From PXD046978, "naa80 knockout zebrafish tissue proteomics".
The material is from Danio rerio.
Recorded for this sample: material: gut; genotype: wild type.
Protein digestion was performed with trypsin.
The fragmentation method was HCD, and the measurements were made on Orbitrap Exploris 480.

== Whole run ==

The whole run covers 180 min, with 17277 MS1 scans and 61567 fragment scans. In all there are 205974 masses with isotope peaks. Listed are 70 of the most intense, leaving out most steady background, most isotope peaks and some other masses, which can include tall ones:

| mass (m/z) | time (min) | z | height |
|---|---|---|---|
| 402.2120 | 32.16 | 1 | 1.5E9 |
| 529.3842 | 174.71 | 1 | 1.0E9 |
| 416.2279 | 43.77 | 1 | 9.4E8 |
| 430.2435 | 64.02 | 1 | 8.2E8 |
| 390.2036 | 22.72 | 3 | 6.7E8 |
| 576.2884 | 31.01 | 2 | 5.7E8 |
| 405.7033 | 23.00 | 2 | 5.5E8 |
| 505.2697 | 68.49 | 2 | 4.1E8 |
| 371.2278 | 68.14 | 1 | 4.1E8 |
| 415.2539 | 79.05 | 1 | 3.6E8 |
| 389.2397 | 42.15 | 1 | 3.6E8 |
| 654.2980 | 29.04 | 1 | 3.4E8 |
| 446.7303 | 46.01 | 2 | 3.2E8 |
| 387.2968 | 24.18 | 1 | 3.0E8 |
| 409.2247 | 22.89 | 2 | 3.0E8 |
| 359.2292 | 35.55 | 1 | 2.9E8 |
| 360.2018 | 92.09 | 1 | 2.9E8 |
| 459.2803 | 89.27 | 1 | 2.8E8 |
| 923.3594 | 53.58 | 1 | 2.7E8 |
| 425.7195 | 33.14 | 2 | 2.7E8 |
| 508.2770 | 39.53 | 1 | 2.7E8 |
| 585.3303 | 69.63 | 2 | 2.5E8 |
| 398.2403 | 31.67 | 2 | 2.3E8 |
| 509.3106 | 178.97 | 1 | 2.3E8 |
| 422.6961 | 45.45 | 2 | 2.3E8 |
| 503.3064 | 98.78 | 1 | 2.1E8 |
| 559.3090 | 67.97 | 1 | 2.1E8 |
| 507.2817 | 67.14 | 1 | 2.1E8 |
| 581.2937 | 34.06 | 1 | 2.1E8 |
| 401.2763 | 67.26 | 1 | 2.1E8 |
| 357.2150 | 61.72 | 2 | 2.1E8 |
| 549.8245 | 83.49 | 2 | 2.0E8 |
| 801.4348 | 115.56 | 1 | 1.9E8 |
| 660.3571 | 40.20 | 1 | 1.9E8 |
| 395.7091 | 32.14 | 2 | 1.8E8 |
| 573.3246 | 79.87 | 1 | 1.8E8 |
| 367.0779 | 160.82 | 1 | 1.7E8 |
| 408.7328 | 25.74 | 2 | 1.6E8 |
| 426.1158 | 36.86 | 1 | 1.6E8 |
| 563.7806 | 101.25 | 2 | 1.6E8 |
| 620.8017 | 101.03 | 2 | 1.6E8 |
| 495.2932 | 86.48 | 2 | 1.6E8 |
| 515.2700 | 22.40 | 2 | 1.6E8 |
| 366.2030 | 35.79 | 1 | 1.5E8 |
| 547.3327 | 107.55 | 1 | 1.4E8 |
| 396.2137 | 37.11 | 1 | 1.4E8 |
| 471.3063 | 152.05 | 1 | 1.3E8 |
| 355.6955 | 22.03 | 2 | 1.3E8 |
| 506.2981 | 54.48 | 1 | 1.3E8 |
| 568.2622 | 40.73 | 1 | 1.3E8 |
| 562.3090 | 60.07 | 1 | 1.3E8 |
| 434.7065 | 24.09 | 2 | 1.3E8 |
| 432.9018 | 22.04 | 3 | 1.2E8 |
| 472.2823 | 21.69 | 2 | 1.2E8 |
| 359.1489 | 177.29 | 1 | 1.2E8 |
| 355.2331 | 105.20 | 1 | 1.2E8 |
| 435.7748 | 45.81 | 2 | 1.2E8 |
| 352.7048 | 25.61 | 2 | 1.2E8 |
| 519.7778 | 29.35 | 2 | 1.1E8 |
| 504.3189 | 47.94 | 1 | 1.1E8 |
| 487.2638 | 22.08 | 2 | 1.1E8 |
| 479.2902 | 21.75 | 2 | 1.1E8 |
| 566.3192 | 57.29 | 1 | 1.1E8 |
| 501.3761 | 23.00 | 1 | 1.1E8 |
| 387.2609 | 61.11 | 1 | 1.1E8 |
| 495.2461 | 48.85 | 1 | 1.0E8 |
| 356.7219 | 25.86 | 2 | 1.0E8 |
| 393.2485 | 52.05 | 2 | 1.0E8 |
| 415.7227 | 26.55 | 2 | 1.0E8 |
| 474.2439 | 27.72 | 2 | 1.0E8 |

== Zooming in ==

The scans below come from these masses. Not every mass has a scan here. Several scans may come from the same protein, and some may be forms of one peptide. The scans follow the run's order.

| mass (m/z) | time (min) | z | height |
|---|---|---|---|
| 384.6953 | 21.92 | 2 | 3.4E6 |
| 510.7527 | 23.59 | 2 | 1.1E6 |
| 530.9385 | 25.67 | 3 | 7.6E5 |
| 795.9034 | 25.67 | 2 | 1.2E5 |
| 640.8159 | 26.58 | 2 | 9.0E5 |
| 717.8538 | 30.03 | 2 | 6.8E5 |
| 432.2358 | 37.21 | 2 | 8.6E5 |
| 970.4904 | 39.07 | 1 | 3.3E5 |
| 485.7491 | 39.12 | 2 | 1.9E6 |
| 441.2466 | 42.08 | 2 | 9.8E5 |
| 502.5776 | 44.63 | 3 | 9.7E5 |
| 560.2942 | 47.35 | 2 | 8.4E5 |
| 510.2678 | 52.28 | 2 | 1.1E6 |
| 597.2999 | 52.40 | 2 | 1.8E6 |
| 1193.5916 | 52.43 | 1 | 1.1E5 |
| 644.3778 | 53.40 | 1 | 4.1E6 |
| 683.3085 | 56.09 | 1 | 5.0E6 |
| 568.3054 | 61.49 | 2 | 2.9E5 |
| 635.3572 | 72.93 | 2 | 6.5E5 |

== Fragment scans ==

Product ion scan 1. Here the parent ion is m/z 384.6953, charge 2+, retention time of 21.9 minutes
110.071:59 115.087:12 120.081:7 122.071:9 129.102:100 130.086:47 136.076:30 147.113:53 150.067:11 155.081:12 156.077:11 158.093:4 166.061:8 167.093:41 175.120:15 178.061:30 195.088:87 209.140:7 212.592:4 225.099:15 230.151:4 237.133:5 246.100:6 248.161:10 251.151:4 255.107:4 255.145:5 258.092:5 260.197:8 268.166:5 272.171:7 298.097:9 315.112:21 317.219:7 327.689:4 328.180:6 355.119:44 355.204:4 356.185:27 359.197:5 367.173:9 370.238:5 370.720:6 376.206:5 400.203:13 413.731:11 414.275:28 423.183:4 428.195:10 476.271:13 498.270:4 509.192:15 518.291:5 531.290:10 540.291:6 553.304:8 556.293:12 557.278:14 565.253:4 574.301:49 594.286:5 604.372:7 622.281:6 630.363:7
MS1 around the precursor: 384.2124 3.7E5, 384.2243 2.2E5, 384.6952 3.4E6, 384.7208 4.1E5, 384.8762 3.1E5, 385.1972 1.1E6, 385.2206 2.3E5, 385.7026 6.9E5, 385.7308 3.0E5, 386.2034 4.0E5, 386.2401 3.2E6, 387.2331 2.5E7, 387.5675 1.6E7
Fragment matches: [(110.071, "immonium H"), (129.102, "y(1)-H2O"), (130.086, "y(1)-NH3"), (147.113, "y(1)"), (155.081, "int(PG)"), (167.093, "a(2)"), (195.088, "b(2)"), (258.092, "int(C[+57.0215]P)"), (260.197, "y(2)"), (268.166, "int(PGL)"), (298.097, "int(HC[+57.0215])"), (315.112, "int(C[+57.0215]PG)"), (317.219, "y(3)"), (355.119, "b(3)"), (356.185, "y(6)++"), (414.275, "y(4)"), (428.195, "int(C[+57.0215]PGL)"), (509.192, "b(5)"), (557.278, "y(5)-NH3"), (574.301, "y(5)"), (594.286, "a(6)"), (622.281, "b(6)")]
Putative IDs:
  GHC[+57.0215]PGLK (confidence 99%)

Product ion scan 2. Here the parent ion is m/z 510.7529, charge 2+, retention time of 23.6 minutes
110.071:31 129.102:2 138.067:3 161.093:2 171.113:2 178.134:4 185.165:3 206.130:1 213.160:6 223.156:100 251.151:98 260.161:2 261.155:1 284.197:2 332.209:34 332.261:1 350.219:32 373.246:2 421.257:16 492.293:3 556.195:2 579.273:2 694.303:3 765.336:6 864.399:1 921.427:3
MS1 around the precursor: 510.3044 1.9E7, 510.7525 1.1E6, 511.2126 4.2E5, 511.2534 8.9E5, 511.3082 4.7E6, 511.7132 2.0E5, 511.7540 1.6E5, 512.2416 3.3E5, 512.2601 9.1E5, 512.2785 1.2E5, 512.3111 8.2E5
Fragment matches: [(129.102, "a(2)"), (579.273, "y(5)"), (694.303, "y(6)"), (765.336, "y(7)"), (864.399, "y(8)"), (921.427, "y(9)")]
Putative IDs:
  VGVADESTSR (confidence 90%)

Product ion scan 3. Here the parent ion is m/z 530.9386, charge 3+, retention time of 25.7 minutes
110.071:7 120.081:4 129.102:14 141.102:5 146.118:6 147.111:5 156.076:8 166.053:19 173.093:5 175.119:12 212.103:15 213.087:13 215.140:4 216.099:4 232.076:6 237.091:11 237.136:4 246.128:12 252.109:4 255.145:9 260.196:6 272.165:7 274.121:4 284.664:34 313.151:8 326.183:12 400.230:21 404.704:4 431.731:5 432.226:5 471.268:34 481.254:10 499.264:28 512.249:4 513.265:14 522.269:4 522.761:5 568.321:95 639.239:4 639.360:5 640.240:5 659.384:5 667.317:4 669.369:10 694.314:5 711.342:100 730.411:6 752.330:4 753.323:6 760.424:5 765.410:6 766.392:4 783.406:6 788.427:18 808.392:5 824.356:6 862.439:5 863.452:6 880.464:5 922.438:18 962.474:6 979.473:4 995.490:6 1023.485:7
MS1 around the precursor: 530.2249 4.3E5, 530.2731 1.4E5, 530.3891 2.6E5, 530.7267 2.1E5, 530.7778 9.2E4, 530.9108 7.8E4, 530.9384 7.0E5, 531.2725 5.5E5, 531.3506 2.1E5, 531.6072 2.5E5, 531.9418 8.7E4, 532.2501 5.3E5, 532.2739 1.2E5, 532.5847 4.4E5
Fragment matches: [(175.119, "y(1)"), (212.103, "int(PN)"), (213.087, "int(PD)"), (216.099, "int(NT)"), (255.145, "y(2)-NH3"), (284.664, "y(6)++"), (313.151, "int(PNT)"), (326.183, "y(3)-NH3"), (400.230, "y(4)"), (404.704, "b(8)++"), (431.731, "y(9)-H2O++"), (432.226, "y(9)-NH3++"), (471.268, "y(5)"), (481.254, "b(5)-H2O"), (499.264, "b(5)"), (512.249, "b(10)++"), (568.321, "y(6)"), (669.369, "y(7)"), (694.314, "b(7)-NH3"), (711.342, "b(7)"), (766.392, "y(8)-NH3"), (783.406, "y(8)"), (808.392, "b(8)"), (880.464, "y(9)"), (922.438, "b(9)"), (995.490, "y(10)"), (1023.485, "b(10)")]
Putative IDs:
  RGPSTPDPNTPAGAPR (confidence 99%)

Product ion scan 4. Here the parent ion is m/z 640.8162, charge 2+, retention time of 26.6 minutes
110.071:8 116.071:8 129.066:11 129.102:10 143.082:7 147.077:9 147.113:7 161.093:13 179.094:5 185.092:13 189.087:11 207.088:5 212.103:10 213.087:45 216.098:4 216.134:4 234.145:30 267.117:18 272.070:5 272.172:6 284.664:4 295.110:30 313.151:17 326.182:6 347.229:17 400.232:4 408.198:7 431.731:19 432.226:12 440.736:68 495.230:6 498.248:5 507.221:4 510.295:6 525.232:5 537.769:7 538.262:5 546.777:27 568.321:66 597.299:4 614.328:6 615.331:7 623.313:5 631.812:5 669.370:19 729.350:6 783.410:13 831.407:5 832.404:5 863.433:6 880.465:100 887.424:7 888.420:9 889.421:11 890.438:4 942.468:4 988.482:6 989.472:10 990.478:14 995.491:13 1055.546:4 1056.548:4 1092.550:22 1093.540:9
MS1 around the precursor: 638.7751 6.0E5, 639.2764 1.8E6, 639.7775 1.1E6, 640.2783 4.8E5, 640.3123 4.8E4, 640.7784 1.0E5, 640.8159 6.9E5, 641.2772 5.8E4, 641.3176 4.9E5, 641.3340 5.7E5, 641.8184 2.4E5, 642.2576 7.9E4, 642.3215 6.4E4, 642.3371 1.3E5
Against scan 3, the neutral mass is about 310.18 Da lighter. Recurring here: scan 3's y(4), y(6), y(6)++, y(7), y(8), y(9) and y(10). Shifted by that mass: that scan's b(5) to 189.087 (b(2) here).
Fragment matches: [(129.066, "int(AG)"), (161.093, "a(2)"), (185.092, "int(PD-CO)"), (189.087, "b(2)"), (212.103, "int(PN)"), (213.087, "int(PD)"), (216.098, "int(NT)"), (272.172, "y(2)"), (284.664, "y(6)++"), (313.151, "int(PNT)"), (326.182, "y(3)-NH3"), (400.232, "y(4)"), (431.731, "y(9)-H2O++"), (432.226, "y(9)-NH3++"), (440.736, "y(9)++"), (498.248, "y(10)++"), (525.232, "int(PDPNT)"), (537.769, "y(11)-H2O++"), (538.262, "y(11)-NH3++"), (546.777, "y(11)++"), (568.321, "y(6)"), (597.299, "y(12)++"), (631.812, "p-H2O++"), (669.370, "y(7)"), (783.410, "y(8)"), (863.433, "y(9)-NH3"), (880.465, "y(9)"), (995.491, "y(10)"), (1092.550, "y(11)")]
Putative IDs:
  STPDPNTPAGAPR (confidence 99%)

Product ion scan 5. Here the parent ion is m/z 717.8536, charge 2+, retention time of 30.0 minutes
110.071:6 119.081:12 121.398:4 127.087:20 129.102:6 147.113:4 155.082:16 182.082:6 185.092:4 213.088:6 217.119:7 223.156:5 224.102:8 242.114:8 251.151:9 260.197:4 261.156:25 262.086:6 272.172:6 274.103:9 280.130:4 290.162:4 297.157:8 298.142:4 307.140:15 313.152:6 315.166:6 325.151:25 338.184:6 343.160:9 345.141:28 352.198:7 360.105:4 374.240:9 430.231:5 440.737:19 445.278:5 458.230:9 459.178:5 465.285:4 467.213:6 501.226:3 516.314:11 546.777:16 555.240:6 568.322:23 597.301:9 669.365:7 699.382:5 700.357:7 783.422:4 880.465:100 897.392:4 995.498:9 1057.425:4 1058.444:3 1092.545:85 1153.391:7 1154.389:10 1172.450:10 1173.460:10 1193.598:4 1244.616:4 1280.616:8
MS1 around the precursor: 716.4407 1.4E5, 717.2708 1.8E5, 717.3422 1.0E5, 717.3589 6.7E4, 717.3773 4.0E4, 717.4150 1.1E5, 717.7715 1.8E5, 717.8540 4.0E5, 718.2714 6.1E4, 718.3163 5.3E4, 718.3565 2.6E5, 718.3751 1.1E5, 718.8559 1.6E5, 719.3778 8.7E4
Against scan 4, this peptide measures about 154.07 Da heavier. The peaks in common include scan 4's y(7), y(8), y(9), y(9)++, y(10), y(11), y(11)++ and y(12)++. Shifted by that mass: that scan's b(2) to 343.160 (b(4) here).
Fragment matches: [(127.087, "a(2)"), (155.082, "b(2)"), (185.092, "int(PS)"), (213.088, "int(PD)"), (224.102, "b(3)-H2O"), (242.114, "b(3)"), (272.172, "y(2)"), (297.157, "int(PAGA)"), (313.152, "int(PNT)"), (315.166, "a(4)"), (325.151, "b(4)-H2O"), (343.160, "b(4)"), (440.737, "y(9)++"), (546.777, "y(11)++"), (555.240, "b(6)"), (568.322, "y(6)"), (597.301, "y(12)++"), (669.365, "y(7)"), (783.422, "y(8)"), (880.465, "y(9)"), (995.498, "y(10)"), (1092.545, "y(11)"), (1193.598, "y(12)"), (1280.616, "y(13)")]
Putative IDs:
  GPSTPDPNTPAGAPR (confidence 99%)

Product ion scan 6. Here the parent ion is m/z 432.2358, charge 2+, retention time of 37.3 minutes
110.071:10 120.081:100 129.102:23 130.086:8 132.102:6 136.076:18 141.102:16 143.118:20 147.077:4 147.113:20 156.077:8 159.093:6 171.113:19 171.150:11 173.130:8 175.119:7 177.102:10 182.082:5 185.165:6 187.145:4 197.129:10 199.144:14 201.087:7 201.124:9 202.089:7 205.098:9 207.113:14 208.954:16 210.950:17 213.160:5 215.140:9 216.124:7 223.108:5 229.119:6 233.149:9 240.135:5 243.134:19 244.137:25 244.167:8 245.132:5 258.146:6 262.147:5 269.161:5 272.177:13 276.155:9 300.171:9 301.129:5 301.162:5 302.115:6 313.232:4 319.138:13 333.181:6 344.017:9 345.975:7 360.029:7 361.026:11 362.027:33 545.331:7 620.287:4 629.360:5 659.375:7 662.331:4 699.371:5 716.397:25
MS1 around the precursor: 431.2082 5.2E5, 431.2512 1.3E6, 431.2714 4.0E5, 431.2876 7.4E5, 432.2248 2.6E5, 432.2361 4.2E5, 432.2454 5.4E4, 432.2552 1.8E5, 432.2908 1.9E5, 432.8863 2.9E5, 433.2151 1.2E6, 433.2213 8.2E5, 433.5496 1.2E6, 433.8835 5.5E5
Fragment matches: [(120.081, "immonium F"), (129.102, "y(1)-H2O"), (130.086, "y(1)-NH3"), (147.113, "y(1)"), (177.102, "a(2)"), (205.098, "b(2)"), (258.146, "y(2)-H2O"), (276.155, "y(2)"), (301.129, "b(3)-H2O"), (302.115, "b(3)-NH3"), (319.138, "b(3)"), (545.331, "y(5)"), (659.375, "y(6)"), (699.371, "y(7)-NH3"), (716.397, "y(7)")]
Putative IDs:
  FGNIGVEK (confidence 75%)

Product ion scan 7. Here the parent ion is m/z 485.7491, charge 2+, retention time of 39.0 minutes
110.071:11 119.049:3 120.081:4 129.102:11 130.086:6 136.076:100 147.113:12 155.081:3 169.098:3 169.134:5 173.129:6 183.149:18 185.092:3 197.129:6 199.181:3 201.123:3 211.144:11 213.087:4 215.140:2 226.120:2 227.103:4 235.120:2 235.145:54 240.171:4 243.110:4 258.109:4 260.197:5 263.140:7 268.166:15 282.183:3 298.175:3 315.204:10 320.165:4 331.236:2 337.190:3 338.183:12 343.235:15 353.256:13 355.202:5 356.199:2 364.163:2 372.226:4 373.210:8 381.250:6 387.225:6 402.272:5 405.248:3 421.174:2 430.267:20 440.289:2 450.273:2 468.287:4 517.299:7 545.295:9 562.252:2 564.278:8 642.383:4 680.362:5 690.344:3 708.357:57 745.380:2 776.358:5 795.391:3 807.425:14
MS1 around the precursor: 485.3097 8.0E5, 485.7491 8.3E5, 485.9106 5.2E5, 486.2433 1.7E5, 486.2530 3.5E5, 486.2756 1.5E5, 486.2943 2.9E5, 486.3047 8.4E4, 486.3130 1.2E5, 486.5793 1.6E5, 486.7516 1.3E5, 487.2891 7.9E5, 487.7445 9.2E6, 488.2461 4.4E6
Fragment matches: [(129.102, "y(1)-H2O"), (130.086, "y(1)-NH3"), (136.076, "immonium Y"), (147.113, "y(1)"), (169.134, "int(PV-CO)"), (185.092, "int(SP)"), (197.129, "int(PV)"), (235.145, "a(2)"), (263.140, "b(2)"), (343.235, "y(3)"), (430.267, "y(4)"), (545.295, "y(5)"), (690.344, "y(6)-H2O"), (708.357, "y(6)"), (807.425, "y(7)")]
Putative IDs:
  YVYDSPVK (confidence 99%)
Another precursor seems to contribute: TVHPEPDYDAALK/3 at m/z 485.91, with b(2) 201.123, y(2) 260.197, y(3) 331.236, b(3) 338.183, y(4) 402.272, y(5) 517.299, b(5) 564.278, y(6) 680.362, b(7) 776.358, y(7) 795.391

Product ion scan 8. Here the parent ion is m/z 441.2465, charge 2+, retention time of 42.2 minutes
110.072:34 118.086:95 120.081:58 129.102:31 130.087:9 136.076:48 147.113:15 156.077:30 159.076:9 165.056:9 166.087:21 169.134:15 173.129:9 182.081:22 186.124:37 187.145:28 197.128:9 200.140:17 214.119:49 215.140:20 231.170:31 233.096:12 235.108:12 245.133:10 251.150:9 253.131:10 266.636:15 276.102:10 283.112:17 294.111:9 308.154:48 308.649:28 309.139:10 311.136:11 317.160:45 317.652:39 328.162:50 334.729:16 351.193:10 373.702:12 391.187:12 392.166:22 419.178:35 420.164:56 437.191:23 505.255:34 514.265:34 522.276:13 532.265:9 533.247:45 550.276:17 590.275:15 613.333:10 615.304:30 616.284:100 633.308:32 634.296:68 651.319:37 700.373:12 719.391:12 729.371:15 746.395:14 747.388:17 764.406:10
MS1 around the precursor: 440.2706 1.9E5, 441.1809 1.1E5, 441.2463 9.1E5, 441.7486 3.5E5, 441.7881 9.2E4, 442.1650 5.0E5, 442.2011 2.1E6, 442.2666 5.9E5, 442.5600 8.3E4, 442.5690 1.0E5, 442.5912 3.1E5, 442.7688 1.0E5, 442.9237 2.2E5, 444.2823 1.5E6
Fragment matches: [(110.072, "immonium H"), (118.086, "y(1)"), (231.170, "y(2)"), (266.636, "b(5)-H2O++"), (317.160, "b(6)-H2O++"), (317.652, "b(6)-NH3++"), (373.702, "b(7)-H2O++"), (419.178, "b(4)-H2O"), (420.164, "b(4)-NH3"), (437.191, "b(4)"), (522.276, "a(5)"), (532.265, "b(5)-H2O"), (533.247, "b(5)-NH3"), (550.276, "b(5)"), (633.308, "b(6)-H2O"), (634.296, "b(6)-NH3"), (651.319, "b(6)"), (746.395, "b(7)-H2O"), (747.388, "b(7)-NH3"), (764.406, "b(7)")]
Putative IDs:
  QGNHITLV (confidence 95%)

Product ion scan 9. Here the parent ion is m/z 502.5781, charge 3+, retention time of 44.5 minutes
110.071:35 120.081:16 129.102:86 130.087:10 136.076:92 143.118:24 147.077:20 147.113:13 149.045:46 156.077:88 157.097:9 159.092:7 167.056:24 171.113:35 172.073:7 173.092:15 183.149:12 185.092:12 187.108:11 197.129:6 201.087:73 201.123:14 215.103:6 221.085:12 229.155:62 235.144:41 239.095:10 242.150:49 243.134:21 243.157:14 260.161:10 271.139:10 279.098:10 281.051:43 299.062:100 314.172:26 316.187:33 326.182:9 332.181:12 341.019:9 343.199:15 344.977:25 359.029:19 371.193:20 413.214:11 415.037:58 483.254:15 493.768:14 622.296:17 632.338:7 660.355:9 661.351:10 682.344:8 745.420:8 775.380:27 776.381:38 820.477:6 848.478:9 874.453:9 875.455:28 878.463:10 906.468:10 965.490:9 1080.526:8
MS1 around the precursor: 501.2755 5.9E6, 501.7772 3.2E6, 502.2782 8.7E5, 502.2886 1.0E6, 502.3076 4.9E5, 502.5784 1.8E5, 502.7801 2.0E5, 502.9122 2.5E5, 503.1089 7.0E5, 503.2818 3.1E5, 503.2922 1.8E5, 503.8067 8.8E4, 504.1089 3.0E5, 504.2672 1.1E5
Against scan 7, the neutral mass is about 535.23 Da heavier. The peaks in common include that scan's y(1). Shifted by that mass: scan 7's y(3) to 878.463 (y(7) here), y(4) to 965.490 (y(8) here), y(5) to 1080.526 (y(9) here).
Fragment matches: [(129.102, "y(1)-H2O"), (130.087, "y(1)-NH3"), (136.076, "immonium Y"), (147.113, "y(1)"), (235.144, "a(2)"), (483.254, "y(8)++"), (622.296, "y(10)++"), (682.344, "y(5)"), (878.463, "y(7)"), (965.490, "y(8)"), (1080.526, "y(9)")]
Putative IDs:
  YVYDSPVKDYEK (confidence 90%)

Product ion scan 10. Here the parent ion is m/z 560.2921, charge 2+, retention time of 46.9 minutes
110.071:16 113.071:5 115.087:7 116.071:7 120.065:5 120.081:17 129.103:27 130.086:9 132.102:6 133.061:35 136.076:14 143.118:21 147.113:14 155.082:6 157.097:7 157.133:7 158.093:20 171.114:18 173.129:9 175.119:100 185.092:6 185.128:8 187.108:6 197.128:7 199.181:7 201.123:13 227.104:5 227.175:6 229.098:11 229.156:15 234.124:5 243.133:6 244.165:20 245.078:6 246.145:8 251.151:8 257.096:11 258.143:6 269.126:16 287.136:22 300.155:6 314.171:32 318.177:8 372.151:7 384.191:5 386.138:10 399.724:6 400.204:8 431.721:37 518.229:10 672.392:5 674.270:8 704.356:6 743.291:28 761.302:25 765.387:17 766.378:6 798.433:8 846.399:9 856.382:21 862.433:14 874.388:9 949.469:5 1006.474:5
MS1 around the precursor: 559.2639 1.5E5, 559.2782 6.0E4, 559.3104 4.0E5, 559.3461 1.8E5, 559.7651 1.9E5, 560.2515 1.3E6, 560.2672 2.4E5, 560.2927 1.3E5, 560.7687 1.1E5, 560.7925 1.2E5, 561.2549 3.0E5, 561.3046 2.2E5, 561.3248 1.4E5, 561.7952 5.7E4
Fragment matches: [(129.103, "y(1)-H2O"), (130.086, "y(1)-NH3"), (143.118, "a(2)"), (147.113, "y(1)"), (171.114, "b(2)"), (229.156, "y(2)-NH3"), (258.143, "b(3)"), (399.724, "y(8)-CH4SO++"), (431.721, "y(8)++"), (765.387, "y(7)"), (798.433, "y(8)-CH4SO"), (846.399, "a(9)"), (856.382, "b(9)-H2O"), (862.433, "y(8)"), (874.388, "b(9)"), (949.469, "y(9)")]
Putative IDs:
  GLSPGDSIM[+15.9949]VK (confidence 60%)

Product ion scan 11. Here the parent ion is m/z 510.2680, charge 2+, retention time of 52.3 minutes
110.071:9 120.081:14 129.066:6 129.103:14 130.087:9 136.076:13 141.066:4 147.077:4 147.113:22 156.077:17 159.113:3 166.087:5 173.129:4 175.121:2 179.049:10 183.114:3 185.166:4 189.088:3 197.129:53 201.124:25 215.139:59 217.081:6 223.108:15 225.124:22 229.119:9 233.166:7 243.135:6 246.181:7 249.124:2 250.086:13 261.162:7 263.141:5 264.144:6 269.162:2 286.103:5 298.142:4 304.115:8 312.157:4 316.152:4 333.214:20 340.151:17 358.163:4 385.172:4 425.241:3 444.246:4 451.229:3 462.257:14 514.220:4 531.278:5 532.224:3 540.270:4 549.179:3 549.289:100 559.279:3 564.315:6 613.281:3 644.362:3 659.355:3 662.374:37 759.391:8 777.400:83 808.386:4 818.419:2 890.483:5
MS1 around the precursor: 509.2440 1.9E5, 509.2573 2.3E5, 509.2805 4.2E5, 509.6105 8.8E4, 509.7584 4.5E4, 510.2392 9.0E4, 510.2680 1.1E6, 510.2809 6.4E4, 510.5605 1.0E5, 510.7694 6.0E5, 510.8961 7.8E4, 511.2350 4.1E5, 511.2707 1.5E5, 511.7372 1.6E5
Fragment matches: [(129.103, "y(1)-H2O"), (130.087, "y(1)-NH3"), (147.113, "y(1)"), (173.129, "int(LS-CO)"), (183.114, "int(LS-H2O)"), (189.088, "int(SE-CO)"), (201.124, "int(LS)"), (215.139, "a(2)"), (217.081, "int(SE)"), (225.124, "b(2)-H2O"), (229.119, "int(LD)"), (243.135, "b(2)"), (246.181, "y(2)"), (286.103, "int(SES-H2O)"), (298.142, "int(DLS-H2O)"), (304.115, "int(SES)"), (316.152, "int(DLS)"), (333.214, "y(3)"), (340.151, "b(3)-H2O"), (358.163, "b(3)"), (444.246, "y(4)-H2O"), (462.257, "y(4)"), (531.278, "y(5)-H2O"), (540.270, "b(5)-H2O"), (549.289, "y(5)"), (644.362, "y(6)-H2O"), (662.374, "y(6)"), (759.391, "y(7)-H2O"), (777.400, "y(7)"), (890.483, "y(8)")]
Putative IDs:
  ELDLSESVK (confidence 99%)

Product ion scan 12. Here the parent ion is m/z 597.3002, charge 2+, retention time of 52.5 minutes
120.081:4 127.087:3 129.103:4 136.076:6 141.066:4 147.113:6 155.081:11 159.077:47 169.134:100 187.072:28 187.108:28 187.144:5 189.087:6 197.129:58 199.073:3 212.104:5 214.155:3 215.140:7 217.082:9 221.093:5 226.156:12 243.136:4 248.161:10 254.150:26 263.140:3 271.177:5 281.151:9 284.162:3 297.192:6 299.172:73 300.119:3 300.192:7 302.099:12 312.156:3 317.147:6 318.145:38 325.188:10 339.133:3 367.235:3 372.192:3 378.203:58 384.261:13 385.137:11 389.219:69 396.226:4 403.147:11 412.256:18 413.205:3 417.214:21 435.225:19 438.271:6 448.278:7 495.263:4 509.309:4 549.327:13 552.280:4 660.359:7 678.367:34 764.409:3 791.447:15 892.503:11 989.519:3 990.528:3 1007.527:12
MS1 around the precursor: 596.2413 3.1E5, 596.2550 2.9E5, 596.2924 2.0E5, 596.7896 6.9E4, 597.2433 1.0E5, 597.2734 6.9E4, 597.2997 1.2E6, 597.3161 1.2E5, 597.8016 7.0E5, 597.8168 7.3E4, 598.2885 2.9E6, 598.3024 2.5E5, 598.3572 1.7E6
Fragment matches: [(129.103, "y(1)-H2O"), (147.113, "y(1)"), (159.077, "a(2)"), (187.072, "b(2)"), (248.161, "y(2)"), (302.099, "b(3)"), (385.137, "b(4)-H2O"), (396.226, "y(7)++"), (403.147, "b(4)"), (448.278, "y(4)"), (495.263, "y(9)-H2O++"), (549.327, "y(5)"), (660.359, "y(6)-H2O"), (678.367, "y(6)"), (791.447, "y(7)"), (892.503, "y(8)"), (989.519, "y(9)-H2O"), (990.528, "y(9)-H2O 13C"), (1007.527, "y(9)")]
Putative IDs:
  DADTIETSITK (confidence 99%)

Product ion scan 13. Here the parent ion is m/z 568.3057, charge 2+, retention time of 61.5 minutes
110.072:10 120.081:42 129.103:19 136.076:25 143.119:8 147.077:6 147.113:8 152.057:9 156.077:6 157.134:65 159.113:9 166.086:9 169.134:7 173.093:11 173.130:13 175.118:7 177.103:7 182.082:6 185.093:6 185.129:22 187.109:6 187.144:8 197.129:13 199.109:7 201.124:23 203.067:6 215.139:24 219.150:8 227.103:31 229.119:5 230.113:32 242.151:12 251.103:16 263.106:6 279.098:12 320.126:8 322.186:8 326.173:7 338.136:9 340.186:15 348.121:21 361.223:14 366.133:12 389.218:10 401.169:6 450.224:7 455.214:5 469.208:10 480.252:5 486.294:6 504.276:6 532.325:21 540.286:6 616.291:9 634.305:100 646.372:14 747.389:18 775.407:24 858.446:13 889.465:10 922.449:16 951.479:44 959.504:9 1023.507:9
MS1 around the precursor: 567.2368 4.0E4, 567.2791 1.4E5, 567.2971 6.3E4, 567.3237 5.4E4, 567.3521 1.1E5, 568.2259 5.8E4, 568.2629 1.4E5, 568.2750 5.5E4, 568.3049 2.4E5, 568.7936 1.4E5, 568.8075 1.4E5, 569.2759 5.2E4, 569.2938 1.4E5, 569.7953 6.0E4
Fragment matches: [(120.081, "immonium F"), (129.103, "y(1)-H2O"), (147.113, "y(1)"), (157.134, "a(2)"), (185.129, "b(2)"), (242.151, "b(3)"), (361.223, "a(4)"), (389.218, "b(4)"), (401.169, "int(PSSE)"), (450.224, "y(4)"), (616.291, "y(6)-H2O"), (634.305, "y(6)"), (747.389, "y(7)"), (951.479, "y(9)")]
Putative IDs:
  AIGFIPSSESK (confidence 99%)

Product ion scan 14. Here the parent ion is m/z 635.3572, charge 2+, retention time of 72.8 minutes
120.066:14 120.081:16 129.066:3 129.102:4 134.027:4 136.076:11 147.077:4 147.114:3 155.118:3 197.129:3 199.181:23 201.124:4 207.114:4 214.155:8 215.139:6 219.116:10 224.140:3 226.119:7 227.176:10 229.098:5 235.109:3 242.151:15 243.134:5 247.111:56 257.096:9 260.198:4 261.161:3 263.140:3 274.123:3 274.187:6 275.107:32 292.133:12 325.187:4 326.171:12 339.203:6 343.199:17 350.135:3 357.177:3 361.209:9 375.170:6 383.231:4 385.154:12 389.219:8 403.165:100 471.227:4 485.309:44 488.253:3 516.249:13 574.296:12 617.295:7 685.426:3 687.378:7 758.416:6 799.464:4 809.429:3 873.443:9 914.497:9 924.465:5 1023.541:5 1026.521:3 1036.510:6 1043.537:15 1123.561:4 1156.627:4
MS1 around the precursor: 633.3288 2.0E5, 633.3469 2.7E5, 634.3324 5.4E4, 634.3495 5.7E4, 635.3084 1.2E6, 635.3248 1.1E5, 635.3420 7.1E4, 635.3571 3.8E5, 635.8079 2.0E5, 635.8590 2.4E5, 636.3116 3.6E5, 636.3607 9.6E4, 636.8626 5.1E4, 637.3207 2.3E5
Fragment matches: [(129.102, "y(1)-H2O"), (147.114, "y(1)"), (199.181, "a(2)"), (227.176, "b(2)"), (260.198, "y(2)"), (485.309, "y(4)"), (685.426, "y(6)"), (799.464, "y(7)"), (914.497, "y(8)"), (1026.521, "y(9)-NH3"), (1043.537, "y(9)"), (1156.627, "y(10)")]
Putative IDs:
  ILEDNSIPQIK (confidence 99%)

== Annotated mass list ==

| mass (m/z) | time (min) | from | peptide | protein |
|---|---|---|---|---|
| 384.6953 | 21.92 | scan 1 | GHC[+57.0215]PGLK | pdhb |
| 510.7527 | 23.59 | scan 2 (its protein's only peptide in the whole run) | VGVADESTSR | spryd4 (rests on one peptide) |
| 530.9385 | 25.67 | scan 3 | RGPSTPDPNTPAGAPR | clptm1 |
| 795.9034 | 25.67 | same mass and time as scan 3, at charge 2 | RGPSTPDPNTPAGAPR | clptm1 |
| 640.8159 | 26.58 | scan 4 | STPDPNTPAGAPR | clptm1 |
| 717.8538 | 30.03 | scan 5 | GPSTPDPNTPAGAPR | clptm1 |
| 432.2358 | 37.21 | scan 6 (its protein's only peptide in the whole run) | FGNIGVEK (uncertain) | adam10a, if the peptide is right (rests on one peptide) |
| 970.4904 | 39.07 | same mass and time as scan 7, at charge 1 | YVYDSPVK | ndufb5 |
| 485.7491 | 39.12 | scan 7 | YVYDSPVK | ndufb5 |
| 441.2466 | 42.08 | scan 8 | QGNHITLV | pdhb |
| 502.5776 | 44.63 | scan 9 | YVYDSPVKDYEK | ndufb5 |
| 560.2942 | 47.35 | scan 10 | GLSPGDSIM[+15.9949]VK (uncertain) | lgals8a, if the peptide is right |
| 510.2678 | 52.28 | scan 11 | ELDLSESVK | clptm1 |
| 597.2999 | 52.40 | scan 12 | DADTIETSITK | pdhb |
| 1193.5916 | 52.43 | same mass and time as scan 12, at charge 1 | DADTIETSITK | pdhb |
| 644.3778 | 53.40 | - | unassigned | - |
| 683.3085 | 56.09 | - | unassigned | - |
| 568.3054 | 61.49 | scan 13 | AIGFIPSSESK | lgals8a |
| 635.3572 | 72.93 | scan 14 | ILEDNSIPQIK | pdhb |

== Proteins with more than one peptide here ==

- Scans 1, 8, 12 and 14: 4 peptides of Pyruvate dehydrogenase E1 component subunit beta (pdhb, Q7T368). These scans cover residues 167-173, 233-240, 275-285 and 337-347 of its 359 residues.
- Scans 3, 4, 5 and 11: 4 peptides of Putative lipid scramblase CLPTM1 (clptm1, Q6DEL2). These scans cover residues 73-88 and 149-157 of its 631 residues.
- Scans 7 and 9: 2 peptides of NADH dehydrogenase [ubiquinone] 1 beta subcomplex subunit 5, mitochondrial isoform X1 (ndufb5, A0AC58JSR1). These scans cover residues 174-185 of its 239 residues.